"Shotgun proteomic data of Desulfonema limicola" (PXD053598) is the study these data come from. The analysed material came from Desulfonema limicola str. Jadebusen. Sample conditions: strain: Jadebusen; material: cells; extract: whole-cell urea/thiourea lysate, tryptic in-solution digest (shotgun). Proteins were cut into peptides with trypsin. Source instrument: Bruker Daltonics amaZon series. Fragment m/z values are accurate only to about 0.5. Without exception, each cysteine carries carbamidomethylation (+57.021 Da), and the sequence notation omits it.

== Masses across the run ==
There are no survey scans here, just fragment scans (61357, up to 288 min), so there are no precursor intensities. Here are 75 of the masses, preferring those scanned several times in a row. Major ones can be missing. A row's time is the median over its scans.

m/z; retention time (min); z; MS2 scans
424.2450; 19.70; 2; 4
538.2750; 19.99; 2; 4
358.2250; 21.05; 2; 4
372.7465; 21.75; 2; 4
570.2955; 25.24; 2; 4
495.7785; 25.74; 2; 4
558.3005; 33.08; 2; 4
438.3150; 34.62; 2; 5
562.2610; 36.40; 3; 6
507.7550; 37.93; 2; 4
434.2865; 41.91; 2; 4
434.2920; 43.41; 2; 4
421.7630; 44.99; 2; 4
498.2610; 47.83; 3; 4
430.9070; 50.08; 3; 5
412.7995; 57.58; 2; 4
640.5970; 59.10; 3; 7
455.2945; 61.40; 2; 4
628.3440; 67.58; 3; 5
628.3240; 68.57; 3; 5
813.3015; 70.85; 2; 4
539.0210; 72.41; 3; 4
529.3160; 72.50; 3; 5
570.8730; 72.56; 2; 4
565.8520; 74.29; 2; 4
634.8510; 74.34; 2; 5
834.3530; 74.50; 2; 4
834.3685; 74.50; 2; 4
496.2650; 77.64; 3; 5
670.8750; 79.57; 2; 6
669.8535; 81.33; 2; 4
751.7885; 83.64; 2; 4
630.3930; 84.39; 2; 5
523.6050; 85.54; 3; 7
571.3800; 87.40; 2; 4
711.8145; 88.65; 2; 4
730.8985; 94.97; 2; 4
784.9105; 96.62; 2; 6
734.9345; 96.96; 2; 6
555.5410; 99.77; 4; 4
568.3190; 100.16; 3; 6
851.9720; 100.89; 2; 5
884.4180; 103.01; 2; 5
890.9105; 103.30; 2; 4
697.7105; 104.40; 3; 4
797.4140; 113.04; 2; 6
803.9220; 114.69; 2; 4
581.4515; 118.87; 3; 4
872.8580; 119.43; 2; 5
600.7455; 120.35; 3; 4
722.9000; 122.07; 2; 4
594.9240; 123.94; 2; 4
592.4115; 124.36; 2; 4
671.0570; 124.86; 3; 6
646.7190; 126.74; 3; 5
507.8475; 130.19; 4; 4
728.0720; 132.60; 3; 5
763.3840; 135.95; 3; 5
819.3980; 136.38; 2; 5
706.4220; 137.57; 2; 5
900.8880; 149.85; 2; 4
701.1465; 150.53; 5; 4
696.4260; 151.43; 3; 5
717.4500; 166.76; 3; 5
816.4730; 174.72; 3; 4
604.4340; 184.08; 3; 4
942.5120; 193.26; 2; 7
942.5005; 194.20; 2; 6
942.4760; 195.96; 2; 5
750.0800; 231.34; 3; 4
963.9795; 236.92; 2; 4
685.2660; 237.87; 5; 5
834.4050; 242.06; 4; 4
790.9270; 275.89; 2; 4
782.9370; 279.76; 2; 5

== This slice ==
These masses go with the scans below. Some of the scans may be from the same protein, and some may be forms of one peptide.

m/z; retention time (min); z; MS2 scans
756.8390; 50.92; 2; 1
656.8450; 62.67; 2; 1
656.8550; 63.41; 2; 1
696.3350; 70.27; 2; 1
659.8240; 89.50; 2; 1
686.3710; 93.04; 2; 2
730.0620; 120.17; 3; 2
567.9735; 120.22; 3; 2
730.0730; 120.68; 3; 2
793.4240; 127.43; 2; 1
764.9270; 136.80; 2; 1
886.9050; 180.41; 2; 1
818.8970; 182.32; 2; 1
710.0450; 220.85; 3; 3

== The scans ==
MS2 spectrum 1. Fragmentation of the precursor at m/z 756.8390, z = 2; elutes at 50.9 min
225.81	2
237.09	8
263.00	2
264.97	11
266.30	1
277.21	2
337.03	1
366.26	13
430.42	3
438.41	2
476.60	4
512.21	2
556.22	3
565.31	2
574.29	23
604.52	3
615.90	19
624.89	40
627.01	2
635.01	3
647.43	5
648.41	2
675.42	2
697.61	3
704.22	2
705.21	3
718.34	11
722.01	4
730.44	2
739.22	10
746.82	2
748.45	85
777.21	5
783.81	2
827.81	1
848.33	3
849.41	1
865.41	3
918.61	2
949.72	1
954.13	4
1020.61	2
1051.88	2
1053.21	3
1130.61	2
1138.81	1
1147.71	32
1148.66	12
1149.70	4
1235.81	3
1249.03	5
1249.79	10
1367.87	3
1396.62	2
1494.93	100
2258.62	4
Peak labels: 476.60 y4+, 604.52 y5+, 848.33 y7+, 1147.71 y10+, 574.29 y10++, 624.89 y11++, 264.97 b2+, 366.26 b3+, 1130.61 y10-NH3+, 565.31 y10-H2O++, 615.90 y11-H2O++, 697.61 y12-H2O++, 647.43 b6-H2O+, 1020.61 b9-NH3+, 237.09 a2+, 648.41 b6-H2O+ M+1, 849.41 y7+ M+1, 1148.66 y10+ M+1
Candidates, best first: {"TYTPTTEDQTIDK": "99%"}
From: Uncharacterized protein (dnl_43570, A0A975BAY4)

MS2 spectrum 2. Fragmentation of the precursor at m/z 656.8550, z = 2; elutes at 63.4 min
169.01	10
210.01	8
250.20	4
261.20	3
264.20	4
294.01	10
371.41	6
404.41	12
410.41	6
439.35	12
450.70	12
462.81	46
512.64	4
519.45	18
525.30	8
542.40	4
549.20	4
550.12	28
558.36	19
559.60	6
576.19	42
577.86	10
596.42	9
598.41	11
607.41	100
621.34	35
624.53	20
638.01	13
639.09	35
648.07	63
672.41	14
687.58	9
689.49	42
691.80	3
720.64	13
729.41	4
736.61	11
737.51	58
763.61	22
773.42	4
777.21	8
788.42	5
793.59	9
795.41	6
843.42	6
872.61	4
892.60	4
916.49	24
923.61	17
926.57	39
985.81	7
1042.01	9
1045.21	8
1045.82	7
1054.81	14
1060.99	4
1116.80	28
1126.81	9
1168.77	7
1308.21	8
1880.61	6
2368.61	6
Peak labels: 261.20 y2+, 519.45 y4+, 576.19 y5+, 689.49 y6+, 916.49 y8+, 1045.82 y9+, 1116.80 y10+, 607.41 y11++, 624.53 b6+, 737.51 b7+, 923.61 b9+, 558.36 y5-H2O+, 672.41 y6-NH3+, 550.12 y10-H2O++, 598.41 y11-H2O++, 250.20 b3-H2O+, 720.64 b7-NH3+, 169.01 a2+, 596.42 a6+, 648.07 prec-H2O++
Candidates, best first: {"VPAENIIGEENK": "99%"}
From: Acyl-CoA dehydrogenase (acdA1, A0A975B665)

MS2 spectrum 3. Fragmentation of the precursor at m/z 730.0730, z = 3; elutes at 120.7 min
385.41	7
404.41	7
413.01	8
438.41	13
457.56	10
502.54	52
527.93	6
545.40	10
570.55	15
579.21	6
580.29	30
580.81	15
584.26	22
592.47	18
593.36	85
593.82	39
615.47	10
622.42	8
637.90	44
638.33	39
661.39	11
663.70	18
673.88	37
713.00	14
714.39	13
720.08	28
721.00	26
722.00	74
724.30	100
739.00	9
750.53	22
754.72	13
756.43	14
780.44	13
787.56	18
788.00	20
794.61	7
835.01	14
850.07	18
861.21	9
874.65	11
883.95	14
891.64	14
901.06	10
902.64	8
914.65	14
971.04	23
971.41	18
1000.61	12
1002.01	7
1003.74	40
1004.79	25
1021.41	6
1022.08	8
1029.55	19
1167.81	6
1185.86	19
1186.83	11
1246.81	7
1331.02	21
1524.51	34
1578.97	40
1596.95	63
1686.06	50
Peak labels: 404.41 y4+, 592.47 y6+, 663.70 y7+, 750.53 y8+, 1003.74 y11+, 580.29 y12++, 637.90 y13++, 787.56 y16++, 1000.61 y20++, 615.47 b6+, 714.39 b7+, 914.65 b9+, 1029.55 b10+, 1185.86 b11+, 593.36 b11++, 720.08 b14++, 1596.95 b16+, 971.04 b20++, 1021.41 b21++, 891.64 y18-H2O++, 1167.81 b11-H2O+, 754.72 b15-H2O++, 1578.97 b16-H2O+, 502.54 y11++ or b5+, 724.30 prec-H2O+++, 1004.79 y11+ M+1, 1186.83 b11+ M+1
Candidates, best first: {"GMSLILVEADRPGVSATSVGTK": "99%"}
From: Acyl-CoA dehydrogenase (acdA1, A0A975B665)

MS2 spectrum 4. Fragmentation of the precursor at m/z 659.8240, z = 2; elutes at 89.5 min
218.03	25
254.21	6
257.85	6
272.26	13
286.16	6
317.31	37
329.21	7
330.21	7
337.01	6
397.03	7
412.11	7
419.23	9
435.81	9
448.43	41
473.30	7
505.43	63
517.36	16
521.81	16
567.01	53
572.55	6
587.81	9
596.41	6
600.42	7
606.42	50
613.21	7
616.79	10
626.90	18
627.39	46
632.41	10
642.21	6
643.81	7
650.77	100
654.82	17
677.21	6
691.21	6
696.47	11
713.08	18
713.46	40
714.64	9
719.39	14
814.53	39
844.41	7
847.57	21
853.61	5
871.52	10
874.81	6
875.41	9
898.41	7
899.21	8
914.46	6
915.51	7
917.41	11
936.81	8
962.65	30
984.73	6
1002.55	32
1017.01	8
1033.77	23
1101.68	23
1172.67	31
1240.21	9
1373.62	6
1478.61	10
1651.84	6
Peak labels: 317.31 y3+, 448.43 y4+, 505.43 y5+, 606.42 y6+, 719.39 y7+, 847.57 y8+, 962.65 y9+, 1033.77 y10+, 517.36 y10++, 567.01 y11++, 286.16 b3+, 600.42 b6+, 713.46 b7+, 814.53 b8+, 871.52 b9+, 1002.55 b10+, 1101.68 b11+, 1172.67 b12+, 696.47 b7-NH3+, 853.61 b9-H2O+, 329.21 a4+, 650.77 prec-H2O++, 714.64 b7+ M+1
Candidates, best first: {"GEVADQITGMVAK": "99%"}
From: Thioredoxin (trxA2, A0A975B541)

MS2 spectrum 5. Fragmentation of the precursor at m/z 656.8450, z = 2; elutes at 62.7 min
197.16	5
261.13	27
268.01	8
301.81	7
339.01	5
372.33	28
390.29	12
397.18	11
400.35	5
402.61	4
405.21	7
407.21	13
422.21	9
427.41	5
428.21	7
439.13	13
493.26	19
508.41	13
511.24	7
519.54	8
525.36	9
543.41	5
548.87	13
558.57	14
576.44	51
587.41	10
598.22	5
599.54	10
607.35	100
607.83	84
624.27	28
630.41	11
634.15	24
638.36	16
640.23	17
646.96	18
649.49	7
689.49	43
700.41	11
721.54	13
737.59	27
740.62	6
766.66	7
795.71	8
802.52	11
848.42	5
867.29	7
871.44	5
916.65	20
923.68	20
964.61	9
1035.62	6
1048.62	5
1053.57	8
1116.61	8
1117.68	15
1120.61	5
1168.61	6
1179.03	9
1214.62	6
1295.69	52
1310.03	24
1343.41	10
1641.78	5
The same precursor as scan 2. Shared peaks include that scan's b7+, b9+, y4+, y5+, y6+, y8+, y10+ and y11++.
Peak labels: 390.29 y3+, 519.54 y4+, 576.44 y5+, 689.49 y6+, 802.52 y7+, 916.65 y8+, 1116.61 y10+, 607.35 y11++, 197.16 b2+, 511.24 b5+, 737.59 b7+, 923.68 b9+, 372.33 y3-H2O+, 493.26 b5-H2O+, 1035.62 b10-NH3+, 766.66 a8+
Candidates, best first: {"VPAENIIGEENK": "99%"}
From: Acyl-CoA dehydrogenase (acdA1, A0A975B665)

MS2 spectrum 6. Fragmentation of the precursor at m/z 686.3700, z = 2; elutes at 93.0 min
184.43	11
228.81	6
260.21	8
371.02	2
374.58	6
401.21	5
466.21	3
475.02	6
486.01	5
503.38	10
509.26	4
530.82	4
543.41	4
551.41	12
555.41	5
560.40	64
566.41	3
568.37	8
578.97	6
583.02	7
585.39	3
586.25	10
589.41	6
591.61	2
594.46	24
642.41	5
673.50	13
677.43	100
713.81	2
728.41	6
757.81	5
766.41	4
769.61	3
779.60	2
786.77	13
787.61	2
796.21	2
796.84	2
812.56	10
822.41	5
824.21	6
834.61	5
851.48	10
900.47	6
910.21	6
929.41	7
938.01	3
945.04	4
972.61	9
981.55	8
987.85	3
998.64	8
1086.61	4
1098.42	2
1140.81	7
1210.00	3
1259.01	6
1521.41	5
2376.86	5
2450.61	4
Peak labels: 260.21 y2+, 374.58 y3+, 503.38 y4+, 560.40 y5+, 673.50 y6+, 786.77 y7+, 900.47 y8+, 1086.61 y10+, 594.46 y11++, 401.21 b4+, 586.25 b6+, 812.56 b8+, 998.64 b10+, 543.41 y5-NH3+, 769.61 y7-NH3+, 585.39 y11-H2O++, 568.37 b6-H2O+, 851.48 b9-H2O+, 981.55 b10-NH3+, 677.43 prec-H2O++, 787.61 y7+ M+1
Candidates, best first: {"IATDANLLGENIK": "99%"}
From: Uncharacterized protein (dnl_43570, A0A975BAY4)

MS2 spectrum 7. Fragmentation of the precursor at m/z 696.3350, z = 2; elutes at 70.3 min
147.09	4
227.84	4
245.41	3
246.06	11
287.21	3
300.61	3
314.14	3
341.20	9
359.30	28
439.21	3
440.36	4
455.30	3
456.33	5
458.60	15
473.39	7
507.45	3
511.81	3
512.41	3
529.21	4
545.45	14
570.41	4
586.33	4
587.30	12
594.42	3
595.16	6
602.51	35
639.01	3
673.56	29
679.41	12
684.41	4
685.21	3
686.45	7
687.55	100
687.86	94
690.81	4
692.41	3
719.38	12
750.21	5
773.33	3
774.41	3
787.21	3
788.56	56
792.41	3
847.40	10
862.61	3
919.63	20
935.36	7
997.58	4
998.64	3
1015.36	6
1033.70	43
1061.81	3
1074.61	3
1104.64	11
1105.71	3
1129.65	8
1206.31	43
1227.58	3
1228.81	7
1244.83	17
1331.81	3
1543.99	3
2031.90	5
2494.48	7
Peak labels: 147.09 y1+, 458.60 y4+, 545.45 y5+, 602.51 y6+, 673.56 y7+, 788.56 y8+, 919.63 y9+, 1033.70 y10+, 1104.64 y11+, 473.39 b5+, 719.38 b7+, 847.40 b9+, 440.36 y4-H2O+, 594.42 y12-H2O++, 341.20 b4-H2O+, 455.30 b5-H2O+, 456.33 b5-NH3+, 586.33 b6-H2O+, 587.30 b6-NH3+, 773.33 b8-NH3+, 1129.65 b12-NH3+, 1227.58 b13-H2O+, 1228.81 b13-NH3+, 359.30 b4+ or y3+, 687.55 prec-H2O++, 1105.71 y11+ M+1
Candidates, best first: {"ADTANMDAGSVIVK": "99%"}
From: EF-Hand calcium-binding site-containing (dnl_07790, A0A975GEW2)

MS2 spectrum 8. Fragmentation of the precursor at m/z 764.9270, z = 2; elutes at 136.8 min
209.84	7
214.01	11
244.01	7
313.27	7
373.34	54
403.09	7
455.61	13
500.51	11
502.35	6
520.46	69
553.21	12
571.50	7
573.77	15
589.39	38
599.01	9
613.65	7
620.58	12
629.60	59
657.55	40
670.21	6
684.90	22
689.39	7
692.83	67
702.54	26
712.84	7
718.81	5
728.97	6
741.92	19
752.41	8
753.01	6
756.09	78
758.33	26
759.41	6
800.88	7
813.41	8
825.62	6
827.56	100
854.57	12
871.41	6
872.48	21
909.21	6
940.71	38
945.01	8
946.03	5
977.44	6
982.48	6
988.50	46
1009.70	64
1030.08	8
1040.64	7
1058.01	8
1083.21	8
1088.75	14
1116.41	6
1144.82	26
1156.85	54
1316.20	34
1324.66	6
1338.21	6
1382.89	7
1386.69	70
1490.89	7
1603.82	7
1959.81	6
Peak labels: 373.34 y3+, 520.46 y4+, 657.55 y5+, 827.56 y7+, 940.71 y8+, 1144.82 y10+, 629.60 y11++, 1386.69 y12+, 589.39 b6+, 702.54 b7+, 872.48 b9+, 1009.70 b10+, 1156.85 b11+, 1382.89 b13+, 502.35 y4-H2O+, 620.58 y11-H2O++, 571.50 b6-H2O+, 854.57 b9-H2O+, 756.09 prec-H2O++
Candidates, best first: {"AAELGFIGIHFPEK": "99%"}
From: Acyl-CoA dehydrogenase (acdA1, A0A975B665)

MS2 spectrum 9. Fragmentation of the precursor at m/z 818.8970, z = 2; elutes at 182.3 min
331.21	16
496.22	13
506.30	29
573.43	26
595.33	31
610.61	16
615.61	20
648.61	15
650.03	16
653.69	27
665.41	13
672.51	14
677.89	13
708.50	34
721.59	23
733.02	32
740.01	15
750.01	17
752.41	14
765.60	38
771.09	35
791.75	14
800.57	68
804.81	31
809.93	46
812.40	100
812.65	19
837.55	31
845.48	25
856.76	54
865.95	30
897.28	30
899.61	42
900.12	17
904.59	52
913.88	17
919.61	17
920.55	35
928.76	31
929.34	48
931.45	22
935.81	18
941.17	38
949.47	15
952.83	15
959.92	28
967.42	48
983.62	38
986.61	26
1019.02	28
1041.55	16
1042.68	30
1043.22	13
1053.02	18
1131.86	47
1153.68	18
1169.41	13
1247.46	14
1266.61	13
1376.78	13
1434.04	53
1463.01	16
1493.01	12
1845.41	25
Peak labels: 506.30 y4+, 800.57 y6+, 929.34 y7+, 1042.68 y8+, 496.22 b4+, 595.33 b5+, 708.50 b6+, 837.55 b7+, 1131.86 b9+, 1463.01 b12+, 809.93 prec-H2O++
Candidates, best first: {"GFYQVLEFFDESR": "99%"}
From: Acyl-CoA dehydrogenase (acdA1, A0A975B665)

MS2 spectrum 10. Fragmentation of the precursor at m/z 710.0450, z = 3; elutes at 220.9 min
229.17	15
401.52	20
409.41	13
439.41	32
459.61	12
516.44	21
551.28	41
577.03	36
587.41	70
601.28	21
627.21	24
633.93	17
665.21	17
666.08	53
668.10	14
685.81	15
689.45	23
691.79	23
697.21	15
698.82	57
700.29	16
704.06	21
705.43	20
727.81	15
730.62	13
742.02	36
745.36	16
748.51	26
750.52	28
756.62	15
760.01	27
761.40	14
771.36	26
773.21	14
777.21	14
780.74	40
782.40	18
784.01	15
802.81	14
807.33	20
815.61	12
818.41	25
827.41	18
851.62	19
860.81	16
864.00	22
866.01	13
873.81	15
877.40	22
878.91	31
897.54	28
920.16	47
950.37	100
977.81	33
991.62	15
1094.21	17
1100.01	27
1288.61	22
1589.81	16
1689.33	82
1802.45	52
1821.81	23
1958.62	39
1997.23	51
Peak labels: 401.52 y3+, 516.44 y4+, 587.41 y5+, 750.52 y6+, 897.54 y7+, 1689.33 y14+, 950.37 y16++, 633.93 y16+++, 229.17 b2+, 439.41 b4+, 780.74 b7+, 459.61 b8++, 551.28 b10++, 689.45 b12++, 771.36 b13++, 864.00 b15++, 704.06 prec-H2O+++
Candidates, best first: {"MPPIPMIHAIEFYADLIR via the M+1 peak": "99%"}
From: Tmc redox complex, cytoplasmic iron-sulfur protein (tmcB, A0A975GIM0)

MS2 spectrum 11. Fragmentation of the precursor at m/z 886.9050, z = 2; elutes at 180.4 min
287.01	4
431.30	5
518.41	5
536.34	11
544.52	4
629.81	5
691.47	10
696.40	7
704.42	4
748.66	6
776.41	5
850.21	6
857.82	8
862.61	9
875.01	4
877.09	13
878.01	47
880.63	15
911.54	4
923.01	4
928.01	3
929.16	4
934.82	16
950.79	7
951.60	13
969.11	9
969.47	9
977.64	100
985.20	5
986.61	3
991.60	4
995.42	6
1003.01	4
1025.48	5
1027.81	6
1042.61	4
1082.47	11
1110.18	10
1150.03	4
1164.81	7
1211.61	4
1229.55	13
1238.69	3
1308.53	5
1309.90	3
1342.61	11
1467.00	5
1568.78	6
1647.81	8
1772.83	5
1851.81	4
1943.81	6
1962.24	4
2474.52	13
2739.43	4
Peak labels: 536.34 y5+, 911.54 y8+, 1025.48 y10+, 1082.47 y11+, 1229.55 y12+, 1342.61 y13+, 431.30 b4+, 544.52 b5+, 691.47 b6+, 748.66 b7+, 862.61 b9+, 977.64 b10+, 1467.00 b15+, 518.41 y5-H2O+, 1211.61 y12-H2O+, 878.01 prec-H2O++
Candidates, best first: {"ALFVLFGGGDPYAGTCQ": "99%"}
From: EF-Hand calcium-binding site-containing (dnl_07790, A0A975GEW2)

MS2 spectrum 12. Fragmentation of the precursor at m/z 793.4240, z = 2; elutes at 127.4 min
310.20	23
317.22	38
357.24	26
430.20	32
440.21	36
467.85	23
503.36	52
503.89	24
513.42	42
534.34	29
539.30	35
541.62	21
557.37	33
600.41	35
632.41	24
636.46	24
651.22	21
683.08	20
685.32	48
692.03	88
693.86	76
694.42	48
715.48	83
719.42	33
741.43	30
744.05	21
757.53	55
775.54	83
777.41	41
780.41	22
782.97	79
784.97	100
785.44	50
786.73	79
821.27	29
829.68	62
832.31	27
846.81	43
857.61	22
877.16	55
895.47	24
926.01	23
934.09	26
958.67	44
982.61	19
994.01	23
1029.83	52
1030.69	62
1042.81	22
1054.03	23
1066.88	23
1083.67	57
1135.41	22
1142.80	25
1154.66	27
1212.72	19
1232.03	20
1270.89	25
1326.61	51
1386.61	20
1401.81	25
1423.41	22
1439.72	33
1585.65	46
Peak labels: 503.36 y4+, 715.48 y6+, 829.68 y7+, 958.67 y8+, 1029.83 y9+, 1142.80 y10+, 693.86 y13++, 557.37 b6+, 757.53 b8+, 1083.67 b11+, 1212.72 b12+, 1326.61 b13+, 1439.72 b14+, 357.24 y3-NH3+, 539.30 b6-H2O+
Candidates, best first: {"AEGDAIAENVLENIK": "99%"}
From: Uncharacterized protein (dnl_43570, A0A975BAY4)

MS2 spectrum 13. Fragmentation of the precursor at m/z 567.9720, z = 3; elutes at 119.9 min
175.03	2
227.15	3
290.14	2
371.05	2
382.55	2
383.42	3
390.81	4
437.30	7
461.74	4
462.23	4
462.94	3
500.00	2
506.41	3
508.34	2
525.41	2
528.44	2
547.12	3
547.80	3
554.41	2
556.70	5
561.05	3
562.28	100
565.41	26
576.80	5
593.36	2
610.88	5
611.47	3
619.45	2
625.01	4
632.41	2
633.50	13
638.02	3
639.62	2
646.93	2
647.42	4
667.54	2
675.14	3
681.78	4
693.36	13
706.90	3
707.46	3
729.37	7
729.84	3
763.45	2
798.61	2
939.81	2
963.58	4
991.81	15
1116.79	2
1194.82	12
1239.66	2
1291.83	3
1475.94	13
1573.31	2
Peak labels: 437.30 y3+, 508.34 y4+, 565.41 y5+, 693.36 y6+, 461.74 y9++, 547.12 y11++, 610.88 y12++, 1291.83 y13+, 1475.94 y15+, 227.15 b2+, 667.54 b7+, 390.81 b8++, 1194.82 b13+, 633.50 b14++, 991.81 b11-H2O+, 562.28 prec-H2O+++
Candidates, best first: {"ILIAAQGLGTAQGAFDR": "99%"}
From: Acyl-CoA dehydrogenase (acdA1, A0A975B665)

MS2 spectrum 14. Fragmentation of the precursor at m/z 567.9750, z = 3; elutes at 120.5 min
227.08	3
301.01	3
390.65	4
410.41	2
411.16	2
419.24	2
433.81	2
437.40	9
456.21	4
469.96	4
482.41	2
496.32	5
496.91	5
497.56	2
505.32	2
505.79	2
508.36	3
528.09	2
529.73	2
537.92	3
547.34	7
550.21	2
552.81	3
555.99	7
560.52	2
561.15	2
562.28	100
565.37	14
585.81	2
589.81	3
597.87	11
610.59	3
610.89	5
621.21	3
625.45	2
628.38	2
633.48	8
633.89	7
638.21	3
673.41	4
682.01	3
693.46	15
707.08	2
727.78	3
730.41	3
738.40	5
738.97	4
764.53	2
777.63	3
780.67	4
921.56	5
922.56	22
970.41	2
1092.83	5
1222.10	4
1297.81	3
The same precursor as scan 13. Recurring here: scan 13's b14++, y3+, y4+, y5+, y6+ and y12++.
Peak labels: 437.40 y3+, 508.36 y4+, 565.37 y5+, 693.46 y6+, 764.53 y7+, 922.56 y9+, 1092.83 y11+, 610.89 y12++, 682.01 y14++, 482.41 b5+, 610.59 b6+, 780.67 b8+, 469.96 b10++, 597.87 b13++, 633.48 b14++, 707.08 b15++, 562.28 prec-H2O+++
Candidates, best first: {"ILIAAQGLGTAQGAFDR": "99%"}
From: Acyl-CoA dehydrogenase (acdA1, A0A975B665)

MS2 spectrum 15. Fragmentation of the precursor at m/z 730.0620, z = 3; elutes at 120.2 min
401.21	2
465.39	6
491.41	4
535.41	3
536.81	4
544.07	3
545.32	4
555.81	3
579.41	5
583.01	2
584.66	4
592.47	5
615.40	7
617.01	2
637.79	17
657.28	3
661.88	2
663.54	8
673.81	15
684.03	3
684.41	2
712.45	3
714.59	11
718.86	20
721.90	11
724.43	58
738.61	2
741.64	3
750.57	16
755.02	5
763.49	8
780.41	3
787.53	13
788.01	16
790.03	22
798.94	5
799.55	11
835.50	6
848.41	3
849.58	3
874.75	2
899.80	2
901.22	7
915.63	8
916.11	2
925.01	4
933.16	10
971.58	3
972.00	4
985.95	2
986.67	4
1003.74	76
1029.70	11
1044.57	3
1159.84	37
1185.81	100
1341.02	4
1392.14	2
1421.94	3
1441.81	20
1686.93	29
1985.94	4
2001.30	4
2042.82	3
Same precursor as scan 3 and at about the same time. Recurring here: that scan's b10+, b11+, y6+, y7+, y8+, y11+, y13++ and y16++.
Peak labels: 491.41 y5+, 592.47 y6+, 663.54 y7+, 750.57 y8+, 1003.74 y11+, 1159.84 y12+, 637.79 y13++, 673.81 y14++, 787.53 y16++, 1686.93 y17+, 615.40 b6+, 714.59 b7+, 1029.70 b10+, 1185.81 b11+, 763.49 b15++, 986.67 y11-NH3+, 584.66 b11-H2O++, 1421.94 b14-NH3+, 790.03 b16-H2O++, 724.43 prec-H2O+++
Candidates, best first: {"GMSLILVEADRPGVSATSVGTK": "99%"}
From: Acyl-CoA dehydrogenase (acdA1, A0A975B665)

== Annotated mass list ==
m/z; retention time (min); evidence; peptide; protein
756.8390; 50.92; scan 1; TYTPTTEDQTIDK; Uncharacterized protein (A0A975BAY4)
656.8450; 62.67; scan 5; VPAENIIGEENK; acdA1
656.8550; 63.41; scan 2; VPAENIIGEENK; acdA1
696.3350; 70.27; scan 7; ADTANMDAGSVIVK; EF-Hand calcium-binding site-containing (A0A975GEW2)
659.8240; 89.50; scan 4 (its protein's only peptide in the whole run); GEVADQITGMVAK; trxA2 (rests on one peptide)
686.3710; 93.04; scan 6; IATDANLLGENIK; Uncharacterized protein (A0A975BAY4)
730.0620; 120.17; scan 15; GMSLILVEADRPGVSATSVGTK; acdA1
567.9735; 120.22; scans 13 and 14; ILIAAQGLGTAQGAFDR; acdA1
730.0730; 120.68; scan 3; GMSLILVEADRPGVSATSVGTK; acdA1
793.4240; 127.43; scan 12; AEGDAIAENVLENIK; Uncharacterized protein (A0A975BAY4)
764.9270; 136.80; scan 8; AAELGFIGIHFPEK; acdA1
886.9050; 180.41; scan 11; ALFVLFGGGDPYAGTCQ; EF-Hand calcium-binding site-containing (A0A975GEW2)
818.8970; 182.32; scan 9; GFYQVLEFFDESR; acdA1
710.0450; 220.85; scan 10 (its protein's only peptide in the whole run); MPPIPMIHAIEFYADLIR via the M+1 peak; tmcB (rests on one peptide)

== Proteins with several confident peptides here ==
- Scans 1, 6 and 12: 3 peptides of Uncharacterized protein (dnl_43570, A0A975BAY4). These scans cover residues 386-400, 422-434 and 523-535 of its 773 residues.
- Scans 2, 3, 5, 8, 9, 13, 14 and 15: 5 peptides of Acyl-CoA dehydrogenase (acdA1, A0A975B665). These scans cover residues 46-59, 183-204 and 222-263 of its 385 residues.
- Scans 7 and 11: 2 peptides of EF-Hand calcium-binding site-containing (dnl_07790, A0A975GEW2). These scans cover residues 204-217 and 348-364 of its 364 residues.